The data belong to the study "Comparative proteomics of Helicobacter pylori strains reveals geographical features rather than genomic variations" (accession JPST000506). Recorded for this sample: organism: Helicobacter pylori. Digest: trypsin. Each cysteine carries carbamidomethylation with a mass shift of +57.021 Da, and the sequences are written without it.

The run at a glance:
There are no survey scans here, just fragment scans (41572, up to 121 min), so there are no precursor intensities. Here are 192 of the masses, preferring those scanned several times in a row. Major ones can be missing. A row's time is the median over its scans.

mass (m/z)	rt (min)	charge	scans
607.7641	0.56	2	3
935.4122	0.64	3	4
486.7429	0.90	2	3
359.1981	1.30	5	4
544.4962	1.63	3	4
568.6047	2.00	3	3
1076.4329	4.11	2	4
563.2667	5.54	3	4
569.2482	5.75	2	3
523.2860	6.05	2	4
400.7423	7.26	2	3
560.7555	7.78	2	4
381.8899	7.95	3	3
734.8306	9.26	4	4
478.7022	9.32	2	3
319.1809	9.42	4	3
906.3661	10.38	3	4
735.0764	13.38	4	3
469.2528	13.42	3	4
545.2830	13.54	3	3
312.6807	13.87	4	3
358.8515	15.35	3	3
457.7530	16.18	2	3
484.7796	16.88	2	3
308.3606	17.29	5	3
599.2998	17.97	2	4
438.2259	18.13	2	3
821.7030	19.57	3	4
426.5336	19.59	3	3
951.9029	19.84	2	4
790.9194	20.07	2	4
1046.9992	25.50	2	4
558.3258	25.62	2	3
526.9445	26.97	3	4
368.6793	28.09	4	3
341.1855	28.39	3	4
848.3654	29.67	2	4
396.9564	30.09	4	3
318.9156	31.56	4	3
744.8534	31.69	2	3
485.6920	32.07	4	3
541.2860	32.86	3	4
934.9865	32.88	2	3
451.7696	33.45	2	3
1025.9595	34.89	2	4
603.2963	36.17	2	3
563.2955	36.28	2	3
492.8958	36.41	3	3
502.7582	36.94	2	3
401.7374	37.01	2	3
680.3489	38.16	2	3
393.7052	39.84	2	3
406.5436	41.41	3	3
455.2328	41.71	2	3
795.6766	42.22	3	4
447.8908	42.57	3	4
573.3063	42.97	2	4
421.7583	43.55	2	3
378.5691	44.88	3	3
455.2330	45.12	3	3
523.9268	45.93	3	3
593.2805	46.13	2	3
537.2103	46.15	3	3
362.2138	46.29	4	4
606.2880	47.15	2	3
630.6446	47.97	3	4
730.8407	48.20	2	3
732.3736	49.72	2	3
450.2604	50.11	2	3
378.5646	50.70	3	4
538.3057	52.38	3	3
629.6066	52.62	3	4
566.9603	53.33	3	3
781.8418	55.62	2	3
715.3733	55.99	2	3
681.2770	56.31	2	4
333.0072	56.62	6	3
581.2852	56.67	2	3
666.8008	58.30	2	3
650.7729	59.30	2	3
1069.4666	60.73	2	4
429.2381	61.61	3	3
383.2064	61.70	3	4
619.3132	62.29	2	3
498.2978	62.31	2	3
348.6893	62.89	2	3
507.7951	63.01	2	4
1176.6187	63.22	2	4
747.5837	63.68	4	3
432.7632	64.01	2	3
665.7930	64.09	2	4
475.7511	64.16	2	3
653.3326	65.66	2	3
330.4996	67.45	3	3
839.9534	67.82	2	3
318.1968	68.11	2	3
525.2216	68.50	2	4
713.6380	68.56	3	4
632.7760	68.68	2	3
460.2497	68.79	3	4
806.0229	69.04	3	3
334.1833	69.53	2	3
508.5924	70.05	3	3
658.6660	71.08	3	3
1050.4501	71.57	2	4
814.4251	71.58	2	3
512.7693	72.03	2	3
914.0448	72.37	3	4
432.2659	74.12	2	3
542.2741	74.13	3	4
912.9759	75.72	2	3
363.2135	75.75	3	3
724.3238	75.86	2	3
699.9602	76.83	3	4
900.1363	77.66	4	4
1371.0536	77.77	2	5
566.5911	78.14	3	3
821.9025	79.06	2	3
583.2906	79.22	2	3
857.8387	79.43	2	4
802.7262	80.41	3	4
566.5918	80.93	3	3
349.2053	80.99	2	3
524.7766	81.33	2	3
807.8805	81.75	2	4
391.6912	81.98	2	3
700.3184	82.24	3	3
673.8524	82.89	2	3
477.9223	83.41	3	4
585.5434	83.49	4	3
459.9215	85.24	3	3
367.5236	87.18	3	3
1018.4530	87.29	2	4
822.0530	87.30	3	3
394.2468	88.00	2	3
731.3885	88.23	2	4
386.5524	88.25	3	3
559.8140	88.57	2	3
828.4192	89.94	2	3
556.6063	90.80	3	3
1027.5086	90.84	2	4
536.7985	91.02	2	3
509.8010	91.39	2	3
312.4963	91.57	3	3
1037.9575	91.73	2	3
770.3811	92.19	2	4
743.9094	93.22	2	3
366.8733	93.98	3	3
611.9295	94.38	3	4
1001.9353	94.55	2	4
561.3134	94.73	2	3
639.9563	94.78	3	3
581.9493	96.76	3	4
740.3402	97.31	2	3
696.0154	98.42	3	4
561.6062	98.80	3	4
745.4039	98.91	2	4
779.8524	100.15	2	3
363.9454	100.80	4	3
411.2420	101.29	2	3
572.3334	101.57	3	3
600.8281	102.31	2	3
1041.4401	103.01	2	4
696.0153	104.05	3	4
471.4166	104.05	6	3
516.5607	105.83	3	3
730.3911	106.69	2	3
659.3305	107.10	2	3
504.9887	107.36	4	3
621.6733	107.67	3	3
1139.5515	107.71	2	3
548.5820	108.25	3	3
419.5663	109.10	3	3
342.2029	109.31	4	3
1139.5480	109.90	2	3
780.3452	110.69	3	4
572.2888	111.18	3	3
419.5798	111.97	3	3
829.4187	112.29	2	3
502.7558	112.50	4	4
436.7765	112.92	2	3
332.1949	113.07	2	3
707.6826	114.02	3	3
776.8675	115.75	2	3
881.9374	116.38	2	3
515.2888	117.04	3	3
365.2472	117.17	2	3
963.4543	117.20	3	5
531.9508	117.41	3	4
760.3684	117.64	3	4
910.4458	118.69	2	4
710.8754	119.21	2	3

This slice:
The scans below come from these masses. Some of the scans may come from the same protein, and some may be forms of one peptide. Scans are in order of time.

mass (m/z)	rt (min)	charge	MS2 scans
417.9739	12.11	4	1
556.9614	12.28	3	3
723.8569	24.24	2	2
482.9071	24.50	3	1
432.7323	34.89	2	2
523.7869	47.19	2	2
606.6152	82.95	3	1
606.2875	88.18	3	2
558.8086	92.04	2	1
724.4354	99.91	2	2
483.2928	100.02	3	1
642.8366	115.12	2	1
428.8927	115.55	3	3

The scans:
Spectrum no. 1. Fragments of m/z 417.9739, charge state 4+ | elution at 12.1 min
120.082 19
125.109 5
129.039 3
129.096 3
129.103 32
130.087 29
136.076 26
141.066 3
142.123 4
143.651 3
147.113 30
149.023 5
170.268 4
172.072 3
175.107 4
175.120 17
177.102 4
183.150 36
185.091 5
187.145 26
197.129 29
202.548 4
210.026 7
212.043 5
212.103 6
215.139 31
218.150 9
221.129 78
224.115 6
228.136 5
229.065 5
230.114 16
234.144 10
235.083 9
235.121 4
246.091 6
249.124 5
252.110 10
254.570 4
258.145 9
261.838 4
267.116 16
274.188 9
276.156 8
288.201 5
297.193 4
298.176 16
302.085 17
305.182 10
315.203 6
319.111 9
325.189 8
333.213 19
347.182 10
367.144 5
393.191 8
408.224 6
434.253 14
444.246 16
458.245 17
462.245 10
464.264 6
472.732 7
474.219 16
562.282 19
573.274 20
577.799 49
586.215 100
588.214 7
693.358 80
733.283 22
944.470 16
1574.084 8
Candidate sequences:
#1 LTTQAPINHPYQSAK | tentative, 60%
#2 LTAQTPINHPYQSAK | tentative, 40%
Protein: a variant or close relative of Phenylalanine--tRNA ligase beta subunit (pheT, P56145), if the peptide is right
Peak identities (best match):
129.10	y1-H2O+
130.09	y1-NH3+
136.08	immonium Y
147.11	y1+
187.15	a2+
197.13	b2-H2O+
215.14	b2+
218.15	y2+
298.18	b3-H2O+
305.18	y3+
325.19	internal PIN
347.18	y6++
444.25	b4+
462.25	internal PINH
472.73	y8++
577.80	y10++
693.36	y6+

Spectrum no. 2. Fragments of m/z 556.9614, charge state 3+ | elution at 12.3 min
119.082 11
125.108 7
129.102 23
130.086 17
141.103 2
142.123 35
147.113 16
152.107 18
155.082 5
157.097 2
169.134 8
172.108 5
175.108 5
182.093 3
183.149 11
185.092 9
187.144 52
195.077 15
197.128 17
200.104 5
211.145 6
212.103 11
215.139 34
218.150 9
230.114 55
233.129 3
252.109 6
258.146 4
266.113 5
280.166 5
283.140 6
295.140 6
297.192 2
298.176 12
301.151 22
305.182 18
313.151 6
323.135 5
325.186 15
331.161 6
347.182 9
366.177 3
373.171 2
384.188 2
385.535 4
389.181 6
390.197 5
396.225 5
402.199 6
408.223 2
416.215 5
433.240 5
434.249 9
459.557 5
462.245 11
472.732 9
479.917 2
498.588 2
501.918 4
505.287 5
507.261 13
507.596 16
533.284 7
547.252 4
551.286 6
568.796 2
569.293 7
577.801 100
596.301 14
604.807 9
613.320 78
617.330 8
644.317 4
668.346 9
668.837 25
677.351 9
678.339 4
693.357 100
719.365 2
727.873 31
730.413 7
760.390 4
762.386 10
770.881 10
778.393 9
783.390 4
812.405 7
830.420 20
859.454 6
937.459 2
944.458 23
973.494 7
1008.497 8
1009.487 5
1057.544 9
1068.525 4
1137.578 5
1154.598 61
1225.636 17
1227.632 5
Candidate sequences:
#1 LTTQAPINHPYQSAK | confident, 99%
Protein: a variant or close relative of Phenylalanine--tRNA ligase beta subunit (pheT, P56145)
Peak identities:
129.10	y1-H2O+
130.09	y1-NH3+
147.11	y1+
172.11	internal QA-CO
183.15	internal PI-CO
187.14	a2+
197.13	b2-H2O+
200.10	internal QA
211.15	internal PI
212.10	internal TQ-H2O
215.14	b2+
218.15	y2+
230.11	internal TQ
252.11	internal NH
283.14	internal TQA-H2O
298.18	b3-H2O+
301.15	internal TQA
305.18	y3+
313.15	internal TTQ-H2O
325.19	internal PIN
331.16	internal TTQ
347.18	y6++
389.18	internal PYQ
396.23	internal APIN
402.20	internal TTQA
416.22	y4-NH3+
433.24	y4+
462.25	internal PINH
472.73	y8++
547.25	internal PYQSA
551.29	precursor-NH3+++
568.80	y10-H2O++
569.29	y10-NH3++
577.80	y10++
596.30	y5+
604.81	y11-NH3++
613.32	y11++
668.35	y12-H2O++
668.84	y12-NH3++
677.35	y12++
693.36	y6+
719.37	y13-NH3++
727.87	y13++
778.39	y14++
812.41	y7-H2O+
830.42	y7+
944.46	y8+
1057.54	y9+
1137.58	y10-NH3+
1154.60	y10+
1225.64	y11+

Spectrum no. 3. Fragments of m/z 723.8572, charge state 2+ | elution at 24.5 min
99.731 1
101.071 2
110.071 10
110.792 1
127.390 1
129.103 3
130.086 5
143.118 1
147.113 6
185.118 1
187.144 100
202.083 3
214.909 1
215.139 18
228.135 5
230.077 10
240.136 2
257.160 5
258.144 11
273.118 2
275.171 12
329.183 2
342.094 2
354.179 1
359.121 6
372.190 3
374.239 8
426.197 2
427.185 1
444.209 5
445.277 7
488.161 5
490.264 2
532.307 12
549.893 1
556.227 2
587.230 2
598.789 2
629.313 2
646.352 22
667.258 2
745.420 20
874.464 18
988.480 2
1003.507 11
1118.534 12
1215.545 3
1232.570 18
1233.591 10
Candidate sequences:
#1 TLNDEEVNSAVQK | confident, 99%
Protein: Phenylalanine--tRNA ligase beta subunit (pheT, P56145)
Peak identities:
101.07	immonium Q
129.10	y1-H2O+
130.09	y1-NH3+
147.11	y1+
187.14	a2+
202.08	internal NS
215.14	b2+
228.14	internal LN
230.08	internal ND
257.16	y2-H2O+
258.14	y2-NH3+
273.12	internal NSA
275.17	y2+
329.18	b3+
359.12	internal NDE
372.19	internal VNSA
374.24	y3+
426.20	b4-H2O+
427.19	b4-NH3+
444.21	b4+
445.28	y4+
488.16	internal NDEE
532.31	y5+
556.23	b5-NH3+
646.35	y6+
745.42	y7+
874.46	y8+
1003.51	y9+
1118.53	y10+
1215.55	y11-NH3+
1232.57	y11+

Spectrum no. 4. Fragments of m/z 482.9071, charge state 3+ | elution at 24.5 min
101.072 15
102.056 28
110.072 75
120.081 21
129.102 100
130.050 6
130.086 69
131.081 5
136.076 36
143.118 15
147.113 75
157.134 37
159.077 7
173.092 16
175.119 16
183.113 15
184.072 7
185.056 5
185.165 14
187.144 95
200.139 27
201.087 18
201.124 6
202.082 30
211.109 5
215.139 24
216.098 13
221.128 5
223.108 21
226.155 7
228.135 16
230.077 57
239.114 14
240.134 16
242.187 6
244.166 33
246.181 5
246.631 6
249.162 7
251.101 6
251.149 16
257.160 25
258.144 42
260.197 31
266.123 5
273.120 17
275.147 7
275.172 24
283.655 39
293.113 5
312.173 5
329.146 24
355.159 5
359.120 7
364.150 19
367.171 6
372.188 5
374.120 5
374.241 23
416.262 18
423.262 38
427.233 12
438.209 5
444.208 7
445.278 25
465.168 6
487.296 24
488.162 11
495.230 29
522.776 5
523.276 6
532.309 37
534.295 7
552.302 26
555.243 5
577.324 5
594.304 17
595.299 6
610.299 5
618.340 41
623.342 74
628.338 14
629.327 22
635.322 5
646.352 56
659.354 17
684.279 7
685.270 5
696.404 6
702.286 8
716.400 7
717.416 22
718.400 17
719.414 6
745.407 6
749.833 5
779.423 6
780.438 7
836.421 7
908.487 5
The same neutral mass as scan 3, at another charge and at about the same time. The peaks in common include that scan's b2+, b4+, y1+, y2+, y3+, y4+, y5+ and y6+.
Candidate sequences:
#1 TLNDEEVNSAVQK | confident, 99%
Protein: Phenylalanine--tRNA ligase beta subunit (pheT, P56145)
Peak identities:
101.07	immonium Q
102.06	immonium E
129.10	y1-H2O+
130.09	y1-NH3+
147.11	y1+
187.14	a2+
215.14	b2+
257.16	y2-H2O+
258.14	y2-NH3+
273.12	internal NSA
275.17	y2+
359.12	internal NDE
372.19	internal VNSA
374.12	internal DEE
374.24	y3+
444.21	b4+
445.28	y4+
488.16	internal NDEE
532.31	y5+
555.24	b5-H2O+
628.34	y6-H2O+
629.33	y6-NH3+
646.35	y6+
684.28	b6-H2O+
685.27	b6-NH3+
702.29	b6+

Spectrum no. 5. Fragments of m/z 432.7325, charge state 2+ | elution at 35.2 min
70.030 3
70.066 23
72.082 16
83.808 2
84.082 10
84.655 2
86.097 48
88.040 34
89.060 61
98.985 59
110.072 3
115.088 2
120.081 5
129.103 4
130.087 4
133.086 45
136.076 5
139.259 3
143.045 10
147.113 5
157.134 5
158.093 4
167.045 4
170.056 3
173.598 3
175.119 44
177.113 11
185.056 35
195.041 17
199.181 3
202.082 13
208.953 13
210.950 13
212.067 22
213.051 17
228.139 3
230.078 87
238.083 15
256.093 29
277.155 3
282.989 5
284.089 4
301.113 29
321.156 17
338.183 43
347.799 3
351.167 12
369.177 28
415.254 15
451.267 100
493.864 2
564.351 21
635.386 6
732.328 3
Candidate sequences:
#1 DNALIYR | confident, 99%
Protein: Phenylalanine--tRNA ligase beta subunit (pheT, P56145)
Peak identities:
86.10	immonium L/I
88.04	a1+
136.08	immonium Y
158.09	y1-NH3+
175.12	y1+
202.08	a2+
212.07	b2-H2O+
213.05	b2-NH3+
230.08	b2+
277.16	internal IY
284.09	b3-NH3+
301.11	b3+
321.16	y2-NH3+
338.18	y2+
451.27	y3+
564.35	y4+
635.39	y5+

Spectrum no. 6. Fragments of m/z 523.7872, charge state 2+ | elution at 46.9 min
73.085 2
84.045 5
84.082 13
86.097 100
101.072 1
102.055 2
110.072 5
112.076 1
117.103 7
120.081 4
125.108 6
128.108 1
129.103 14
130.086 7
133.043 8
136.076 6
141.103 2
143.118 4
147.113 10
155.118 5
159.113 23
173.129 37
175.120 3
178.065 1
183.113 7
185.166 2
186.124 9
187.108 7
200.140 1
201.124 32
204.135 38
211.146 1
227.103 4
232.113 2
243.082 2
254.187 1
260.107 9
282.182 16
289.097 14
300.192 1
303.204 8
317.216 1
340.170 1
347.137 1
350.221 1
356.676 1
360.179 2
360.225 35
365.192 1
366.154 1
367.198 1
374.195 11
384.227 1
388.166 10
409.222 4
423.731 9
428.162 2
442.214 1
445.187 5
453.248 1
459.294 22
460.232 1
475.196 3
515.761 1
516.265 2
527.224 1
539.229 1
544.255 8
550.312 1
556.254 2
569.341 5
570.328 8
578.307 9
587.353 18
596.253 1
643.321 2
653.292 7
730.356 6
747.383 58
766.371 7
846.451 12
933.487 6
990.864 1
Candidate sequences:
#1 LSVCQVGVGK | confident, 99%
Protein: a variant or close relative of Phenylalanine--tRNA ligase beta subunit (pheT, P56145)
Peak identities:
84.05	immonium Q-NH3
84.08	immonium K-NH3
86.10	immonium L/I
101.07	immonium Q
129.10	y1-H2O+
130.09	y1-NH3+
133.04	immonium C(cam)
147.11	y1+
173.13	a2+
183.11	b2-H2O+
186.12	y2-H2O+
187.11	y2-NH3+
201.12	b2+
204.14	y2+
232.11	internal VC-CO
260.11	internal VC
282.18	b3-H2O+
289.10	internal CQ
300.19	b3+
303.20	y3+
347.14	internal SVC
360.23	y4+
374.20	y7++
384.23	internal QVGV
388.17	internal VCQ
423.73	y8++
442.21	b4-H2O+
445.19	internal CQVG
459.29	y5+
475.20	internal SVCQ
570.33	y6-NH3+
587.35	y6+
730.36	y7-NH3+
747.38	y7+
846.45	y8+
933.49	y9+
Looks chimeric with: VLHNNPELEDAYR [z=3] - y1+ 175.12, b3+ 350.22, y3+ 409.22, b5+ 578.31, y5+ 653.29, y6+ 766.37

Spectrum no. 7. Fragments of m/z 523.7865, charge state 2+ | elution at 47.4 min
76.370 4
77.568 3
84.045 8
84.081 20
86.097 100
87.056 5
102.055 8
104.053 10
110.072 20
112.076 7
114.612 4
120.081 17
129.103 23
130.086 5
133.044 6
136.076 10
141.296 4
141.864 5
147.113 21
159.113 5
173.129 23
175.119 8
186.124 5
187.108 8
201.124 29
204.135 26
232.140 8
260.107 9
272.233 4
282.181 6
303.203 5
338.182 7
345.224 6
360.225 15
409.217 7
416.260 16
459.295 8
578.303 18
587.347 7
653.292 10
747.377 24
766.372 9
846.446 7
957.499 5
The same precursor as scan 6. The peaks in common include that scan's y1+, y2+, y3+, y4+, y5+, y6+, y7+ and y8+.
Candidate sequences:
#1 LSVCQVGVGK | confident, 99%
Protein: a variant or close relative of Phenylalanine--tRNA ligase beta subunit (pheT, P56145)
Peak identities:
84.05	immonium Q-NH3
84.08	immonium K-NH3
86.10	immonium L/I
129.10	y1-H2O+
130.09	y1-NH3+
133.04	immonium C(cam)
147.11	y1+
173.13	a2+
186.12	y2-H2O+
187.11	y2-NH3+
201.12	b2+
204.14	y2+
260.11	internal VC
282.18	b3-H2O+
303.20	y3+
360.23	y4+
459.30	y5+
587.35	y6+
747.38	y7+
846.45	y8+

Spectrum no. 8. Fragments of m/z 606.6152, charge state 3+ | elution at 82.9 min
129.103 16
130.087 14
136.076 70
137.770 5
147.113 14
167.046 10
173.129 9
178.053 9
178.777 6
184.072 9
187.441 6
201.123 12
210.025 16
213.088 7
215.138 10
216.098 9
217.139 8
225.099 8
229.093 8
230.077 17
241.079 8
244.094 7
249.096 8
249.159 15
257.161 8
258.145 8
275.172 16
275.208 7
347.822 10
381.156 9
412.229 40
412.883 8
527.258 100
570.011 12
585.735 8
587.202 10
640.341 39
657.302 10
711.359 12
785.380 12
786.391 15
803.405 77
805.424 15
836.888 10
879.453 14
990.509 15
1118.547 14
Candidate sequences:
#1 NDENNLESVYIN[Deamidated]HQK | confident, 99%
Protein: Phenylalanine--tRNA ligase beta subunit (pheT, P56145)
Peak identities:
129.10	y1-H2O+
130.09	y1-NH3+
136.08	immonium Y
147.11	y1+
216.10	internal EN-CO
229.09	internal NN
230.08	b2+
244.09	internal EN
257.16	y2-H2O+
258.15	y2-NH3+
275.17	y2+
412.23	y3+
527.26	y4+
587.20	b5+
640.34	y5+
803.41	y6+
1118.55	y9+

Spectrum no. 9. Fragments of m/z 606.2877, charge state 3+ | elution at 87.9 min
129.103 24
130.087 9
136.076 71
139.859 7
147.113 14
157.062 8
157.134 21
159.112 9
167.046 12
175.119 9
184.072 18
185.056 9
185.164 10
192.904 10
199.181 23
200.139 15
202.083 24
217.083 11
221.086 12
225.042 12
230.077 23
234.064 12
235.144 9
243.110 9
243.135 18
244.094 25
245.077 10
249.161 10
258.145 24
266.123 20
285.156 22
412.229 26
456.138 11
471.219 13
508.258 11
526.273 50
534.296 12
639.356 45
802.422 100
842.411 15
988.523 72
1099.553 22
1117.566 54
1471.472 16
Compared with scan 8, this peptide measures about 0.98 Da lighter. Shared peaks include that scan's b2+, y1+ and y3+. Moved by the same mass: scan 8's y4+ to 526.27, y5+ to 639.36, y6+ to 802.42, y9+ to 1117.57.
Candidate sequences:
#1 NDENNLESVYINHQK | confident, 99%
Protein: Phenylalanine--tRNA ligase beta subunit (pheT, P56145)
Peak identities:
129.10	y1-H2O+
130.09	y1-NH3+
136.08	immonium Y
147.11	y1+
202.08	a2+
217.08	internal ES
230.08	b2+
243.14	internal LE
244.09	internal EN
245.08	internal DE
258.15	y2-NH3+
266.12	internal HQ
412.23	y3+
456.14	b4-NH3+
471.22	internal ENNL
526.27	y4+
639.36	y5+
802.42	y6+
988.52	y8+
1099.55	y9-H2O+
1117.57	y9+

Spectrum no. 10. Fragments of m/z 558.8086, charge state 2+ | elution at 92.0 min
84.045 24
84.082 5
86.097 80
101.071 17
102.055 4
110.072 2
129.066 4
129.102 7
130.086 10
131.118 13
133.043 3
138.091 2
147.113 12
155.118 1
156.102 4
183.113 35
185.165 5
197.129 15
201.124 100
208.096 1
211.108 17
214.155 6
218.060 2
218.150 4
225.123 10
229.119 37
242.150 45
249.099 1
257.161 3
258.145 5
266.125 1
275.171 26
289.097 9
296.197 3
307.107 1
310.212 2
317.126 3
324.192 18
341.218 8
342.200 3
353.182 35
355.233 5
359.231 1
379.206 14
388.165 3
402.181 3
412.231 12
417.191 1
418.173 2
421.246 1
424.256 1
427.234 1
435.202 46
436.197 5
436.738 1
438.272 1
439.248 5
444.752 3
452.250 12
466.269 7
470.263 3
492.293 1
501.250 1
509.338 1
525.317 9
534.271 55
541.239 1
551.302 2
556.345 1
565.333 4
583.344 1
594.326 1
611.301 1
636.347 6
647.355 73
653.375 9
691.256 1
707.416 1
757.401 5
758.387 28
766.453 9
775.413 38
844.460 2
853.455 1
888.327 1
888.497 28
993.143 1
Candidate sequences:
#1 EVLQIVCGAK | confident, 99%
Protein: Phenylalanine--tRNA ligase beta subunit (pheT, P56145)
Peak identities:
84.05	immonium E-H2O
84.08	immonium K-NH3
86.10	immonium L/I
101.07	immonium Q
102.06	a1+
129.07	internal GA
129.10	y1-H2O+
130.09	y1-NH3+
133.04	immonium C(cam)
147.11	y1+
201.12	a2+
211.11	b2-H2O+
214.16	internal LQ-CO
218.06	internal CG
218.15	y2+
229.12	b2+
242.15	internal LQ
257.16	y3-H2O+
258.15	y3-NH3+
275.17	y3+
289.10	internal CGA
317.13	internal VCG
324.19	b3-H2O+
341.22	internal VLQ
342.20	b3+
355.23	internal LQI
388.17	internal VCGA
417.19	y4-H2O+
418.17	y4-NH3+
435.20	y4+
444.75	y8++
452.25	b4-H2O+
470.26	b4+
501.25	internal QIVC
534.27	y5+
565.33	b5-H2O+
583.34	b5+
647.36	y6+
758.39	y7-NH3+
775.41	y7+
888.50	y8+

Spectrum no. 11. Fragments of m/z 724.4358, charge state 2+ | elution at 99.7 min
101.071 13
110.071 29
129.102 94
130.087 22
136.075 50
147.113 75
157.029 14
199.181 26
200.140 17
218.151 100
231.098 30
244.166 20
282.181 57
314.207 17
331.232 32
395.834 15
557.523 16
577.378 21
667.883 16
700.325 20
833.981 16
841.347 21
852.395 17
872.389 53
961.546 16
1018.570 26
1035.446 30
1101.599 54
Candidate sequences:
#1 IIQNHEIIGVIAK | confident, 99%
Protein: Phenylalanine--tRNA ligase beta subunit (pheT, P56145)
Peak identities:
101.07	immonium Q
110.07	immonium H
129.10	y1-H2O+
130.09	y1-NH3+
147.11	y1+
199.18	a2+
200.14	y2-H2O+
218.15	y2+
314.21	y3-NH3+
331.23	y3+
667.88	y12++
961.55	b8+
1018.57	b9+

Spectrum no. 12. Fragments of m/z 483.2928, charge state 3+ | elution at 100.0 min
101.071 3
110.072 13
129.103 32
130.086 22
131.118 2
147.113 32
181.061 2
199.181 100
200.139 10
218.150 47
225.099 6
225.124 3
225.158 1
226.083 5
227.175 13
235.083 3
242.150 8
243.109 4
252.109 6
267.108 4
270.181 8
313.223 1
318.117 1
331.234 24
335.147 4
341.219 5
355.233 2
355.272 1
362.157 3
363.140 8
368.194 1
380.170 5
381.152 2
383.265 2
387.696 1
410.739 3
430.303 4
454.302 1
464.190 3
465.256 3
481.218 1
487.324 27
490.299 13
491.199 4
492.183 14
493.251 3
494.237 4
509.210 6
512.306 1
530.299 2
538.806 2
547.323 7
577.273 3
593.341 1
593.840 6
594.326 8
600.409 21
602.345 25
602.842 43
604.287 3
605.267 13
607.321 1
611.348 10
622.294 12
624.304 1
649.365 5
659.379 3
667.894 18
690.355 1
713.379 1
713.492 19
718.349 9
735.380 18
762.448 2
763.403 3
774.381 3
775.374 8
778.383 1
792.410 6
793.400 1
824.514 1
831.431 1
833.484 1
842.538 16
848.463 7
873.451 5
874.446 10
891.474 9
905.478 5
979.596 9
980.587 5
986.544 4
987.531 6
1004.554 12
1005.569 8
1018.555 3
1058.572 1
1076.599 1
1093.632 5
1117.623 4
Same neutral mass as scan 11, in a different charge state and at about the same time. The peaks in common include that scan's y1+, y2+, y3+ and y12++.
Candidate sequences:
#1 IIQNHEIIGVIAK | confident, 99%
Protein: Phenylalanine--tRNA ligase beta subunit (pheT, P56145)
Peak identities:
101.07	immonium Q
110.07	immonium H
129.10	y1-H2O+
130.09	y1-NH3+
147.11	y1+
199.18	a2+
200.14	y2-H2O+
218.15	y2+
227.18	b2+
242.15	internal IQ
243.11	internal QN
252.11	internal NH
267.11	internal HE
270.18	internal IGV
313.22	y3-H2O+
331.23	y3+
341.22	internal GVIA
355.23	b3+
363.14	internal NHE-H2O
368.19	b6++
380.17	internal QNH
381.15	internal NHE
383.27	internal IIGV
430.30	y4+
487.32	y5+
490.30	y9++
493.25	internal IQNH
494.24	internal NHEI
509.21	internal QNHE
538.81	y10-NH3++
547.32	y10++
600.41	y6+
602.35	y11-H2O++
602.84	y11-NH3++
611.35	y11++
659.38	y12-NH3++
667.89	y12++
713.49	y7+
718.35	b6-NH3+
735.38	b6+
831.43	b7-NH3+
842.54	y8+
848.46	b7+
979.60	y9+
1093.63	y10+

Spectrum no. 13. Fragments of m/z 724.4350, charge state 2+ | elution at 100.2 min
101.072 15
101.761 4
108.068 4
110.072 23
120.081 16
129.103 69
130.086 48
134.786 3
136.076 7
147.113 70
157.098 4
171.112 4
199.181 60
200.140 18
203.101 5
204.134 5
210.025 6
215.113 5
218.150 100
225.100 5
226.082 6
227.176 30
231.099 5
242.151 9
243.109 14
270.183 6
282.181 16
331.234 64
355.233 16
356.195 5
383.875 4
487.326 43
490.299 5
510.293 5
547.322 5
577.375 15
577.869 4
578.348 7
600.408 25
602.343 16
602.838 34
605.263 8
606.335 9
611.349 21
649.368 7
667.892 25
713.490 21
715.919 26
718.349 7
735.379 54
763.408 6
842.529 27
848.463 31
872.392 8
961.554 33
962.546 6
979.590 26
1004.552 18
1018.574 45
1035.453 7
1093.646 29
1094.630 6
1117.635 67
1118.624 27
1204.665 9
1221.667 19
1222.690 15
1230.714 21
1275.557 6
The same neutral mass as scan 12, at another charge and at about the same time. Shared peaks include that scan's y7+, y8+, y9+, y9++, y10+, y10++, y11++ and y12++.
Candidate sequences:
#1 IIQNHEIIGVIAK | confident, 99%
Protein: Phenylalanine--tRNA ligase beta subunit (pheT, P56145)
Peak identities:
101.07	immonium Q
110.07	immonium H
129.10	y1-H2O+
130.09	y1-NH3+
147.11	y1+
157.10	internal GV
171.11	internal IG
199.18	a2+
200.14	y2-H2O+
215.11	internal QN-CO
218.15	y2+
227.18	b2+
242.15	internal IQ
243.11	internal QN
270.18	internal IGV
331.23	y3+
355.23	b3+
356.20	internal IQN
487.33	y5+
490.30	y9++
547.32	y10++
600.41	y6+
602.34	y11-H2O++
602.84	y11-NH3++
606.34	b5+
611.35	y11++
667.89	y12++
713.49	y7+
715.92	precursor-NH3++
718.35	b6-NH3+
735.38	b6+
842.53	y8+
848.46	b7+
961.55	b8+
979.59	y9+
1018.57	b9+
1093.65	y10+
1117.64	b10+
1204.67	y11-NH3+
1230.71	b11+

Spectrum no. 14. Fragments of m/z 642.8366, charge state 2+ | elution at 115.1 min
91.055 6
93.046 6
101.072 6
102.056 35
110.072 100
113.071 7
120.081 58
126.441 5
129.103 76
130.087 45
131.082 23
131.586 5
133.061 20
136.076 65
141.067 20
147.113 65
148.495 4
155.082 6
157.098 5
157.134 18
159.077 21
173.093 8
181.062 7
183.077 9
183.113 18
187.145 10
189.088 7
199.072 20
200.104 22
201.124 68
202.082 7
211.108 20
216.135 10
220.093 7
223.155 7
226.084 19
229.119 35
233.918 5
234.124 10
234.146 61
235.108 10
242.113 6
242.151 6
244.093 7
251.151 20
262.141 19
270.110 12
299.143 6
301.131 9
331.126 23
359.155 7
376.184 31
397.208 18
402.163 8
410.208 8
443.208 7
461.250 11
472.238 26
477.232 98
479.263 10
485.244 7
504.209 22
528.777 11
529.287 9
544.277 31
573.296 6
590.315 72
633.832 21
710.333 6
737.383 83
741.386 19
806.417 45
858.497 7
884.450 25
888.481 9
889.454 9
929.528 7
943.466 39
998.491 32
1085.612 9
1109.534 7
Candidate sequences:
#1 EVIHYVFYSK | confident, 99%
Protein: Phenylalanine--tRNA ligase beta subunit (pheT, P56145)
Peak identities:
102.06	a1+
110.07	immonium H
120.08	immonium F
129.10	y1-H2O+
130.09	y1-NH3+
136.08	immonium Y
147.11	y1+
201.12	a2+
211.11	b2-H2O+
216.14	y2-H2O+
223.16	internal IH-CO
229.12	b2+
234.15	y2+
251.15	internal IH
301.13	internal HY
397.21	y3+
410.21	internal YVF
461.25	b4-H2O+
472.24	y7++
479.26	b4+
528.78	y8++
544.28	y4+
633.83	precursor-H2O++
741.39	b6+
806.42	y6+
943.47	y7+
Looks chimeric with: ASENFFITNDK [z=2] - b2+ 159.08, y2+ 262.14, y3+ 376.18, b4+ 402.16, y4+ 477.23, y5+ 590.32, y6+ 737.38, y7+ 884.45, y8+ 998.49

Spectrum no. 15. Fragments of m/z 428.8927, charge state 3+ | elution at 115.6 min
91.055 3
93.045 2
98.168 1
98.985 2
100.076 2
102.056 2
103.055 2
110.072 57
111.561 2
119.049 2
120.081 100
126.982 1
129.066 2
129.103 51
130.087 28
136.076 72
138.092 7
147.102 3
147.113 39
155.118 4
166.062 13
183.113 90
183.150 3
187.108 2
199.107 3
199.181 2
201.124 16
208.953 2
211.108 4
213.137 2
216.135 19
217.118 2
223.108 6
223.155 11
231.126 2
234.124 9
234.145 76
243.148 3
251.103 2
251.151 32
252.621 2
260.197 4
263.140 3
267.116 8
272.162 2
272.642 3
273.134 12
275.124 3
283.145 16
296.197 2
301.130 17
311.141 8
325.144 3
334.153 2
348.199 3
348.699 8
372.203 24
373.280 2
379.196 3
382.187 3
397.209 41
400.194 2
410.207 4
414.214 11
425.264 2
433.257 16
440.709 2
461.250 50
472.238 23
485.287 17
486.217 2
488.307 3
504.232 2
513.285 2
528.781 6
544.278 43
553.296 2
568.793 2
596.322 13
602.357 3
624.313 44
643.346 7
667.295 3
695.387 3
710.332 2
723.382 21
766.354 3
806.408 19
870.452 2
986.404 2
Same neutral mass as scan 14, in a different charge state and at about the same time. Shared peaks include scan 14's y1+, y2+, y3+, y4+, y6+, y7++ and y8++.
Candidate sequences:
#1 EVIHYVFYSK | confident, 99%
Protein: Phenylalanine--tRNA ligase beta subunit (pheT, P56145)
Peak identities:
102.06	a1+
110.07	immonium H
120.08	immonium F
129.10	y1-H2O+
130.09	y1-NH3+
136.08	immonium Y
147.11	y1+
199.11	y3++
201.12	a2+
211.11	b2-H2O+
216.14	y2-H2O+
217.12	y2-NH3+
223.11	internal YS-CO
223.16	internal IH-CO
234.15	y2+
251.10	internal YS
251.15	internal IH
263.14	internal YV
272.64	y4++
273.13	internal HY-CO
283.15	internal FY-CO
301.13	internal HY
311.14	internal FY
379.20	y3-H2O+
397.21	y3+
410.21	internal YVF
414.21	internal IHY
461.25	b4-H2O+
472.24	y7++
513.29	internal VIHY
528.78	y8++
544.28	y4+
624.31	b5-H2O+
643.35	y5+
723.38	b6-H2O+
806.41	y6+
870.45	b7-H2O+

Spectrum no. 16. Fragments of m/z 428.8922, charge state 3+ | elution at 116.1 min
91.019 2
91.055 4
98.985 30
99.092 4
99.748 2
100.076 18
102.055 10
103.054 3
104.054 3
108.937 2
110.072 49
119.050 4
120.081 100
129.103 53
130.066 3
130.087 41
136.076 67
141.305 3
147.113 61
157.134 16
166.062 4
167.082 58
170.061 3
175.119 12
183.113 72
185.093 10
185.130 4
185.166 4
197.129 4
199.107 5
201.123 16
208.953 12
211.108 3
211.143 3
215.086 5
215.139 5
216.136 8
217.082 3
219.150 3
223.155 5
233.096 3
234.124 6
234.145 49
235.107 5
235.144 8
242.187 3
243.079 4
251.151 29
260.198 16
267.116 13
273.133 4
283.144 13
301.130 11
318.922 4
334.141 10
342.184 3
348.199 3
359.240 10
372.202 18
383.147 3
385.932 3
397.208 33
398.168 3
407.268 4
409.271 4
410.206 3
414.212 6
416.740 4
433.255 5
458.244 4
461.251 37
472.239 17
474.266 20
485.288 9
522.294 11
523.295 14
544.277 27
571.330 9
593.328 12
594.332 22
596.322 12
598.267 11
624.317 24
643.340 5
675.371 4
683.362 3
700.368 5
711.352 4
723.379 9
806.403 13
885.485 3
Same precursor as scan 15. Recurring here: scan 15's y1+, y2+, y3+, y3++, y4+, y5+, y6+ and y7++.
Candidate sequences:
#1 EVIHYVFYSK | confident, 99%
Protein: Phenylalanine--tRNA ligase beta subunit (pheT, P56145)
Peak identities:
102.06	a1+
110.07	immonium H
120.08	immonium F
129.10	y1-H2O+
130.09	y1-NH3+
136.08	immonium Y
147.11	y1+
199.11	y3++
201.12	a2+
211.11	b2-H2O+
216.14	y2-H2O+
223.16	internal IH-CO
234.15	y2+
251.15	internal IH
273.13	internal HY-CO
301.13	internal HY
397.21	y3+
410.21	internal YVF
414.21	internal IHY
461.25	b4-H2O+
472.24	y7++
544.28	y4+
624.32	b5-H2O+
643.34	y5+
723.38	b6-H2O+
806.40	y6+

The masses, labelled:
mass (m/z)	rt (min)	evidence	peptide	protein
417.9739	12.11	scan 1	LTTQAPINHPYQSAK (uncertain)	a variant or close relative of pheT, if the peptide is right
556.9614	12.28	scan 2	LTTQAPINHPYQSAK	a variant or close relative of pheT
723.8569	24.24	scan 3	TLNDEEVNSAVQK	pheT
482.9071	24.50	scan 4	TLNDEEVNSAVQK	pheT
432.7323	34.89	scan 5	DNALIYR	pheT
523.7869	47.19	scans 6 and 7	LSVCQVGVGK	a variant or close relative of pheT
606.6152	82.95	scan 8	NDENNLESVYIN[Deamidated]HQK	pheT
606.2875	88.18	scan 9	NDENNLESVYINHQK	pheT
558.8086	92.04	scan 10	EVLQIVCGAK	pheT
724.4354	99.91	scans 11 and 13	IIQNHEIIGVIAK	pheT
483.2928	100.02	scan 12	IIQNHEIIGVIAK	pheT
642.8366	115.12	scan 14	EVIHYVFYSK	pheT
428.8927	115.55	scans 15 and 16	EVIHYVFYSK	pheT

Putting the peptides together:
- Scans 2, 3, 4, 5, 6, 7, 8, 9, 10, 11, 12, 13, 14, 15 and 16: 8 peptides of Phenylalanine--tRNA ligase beta subunit (pheT, P56145) or of its close relatives. Scan 1 may belong here too.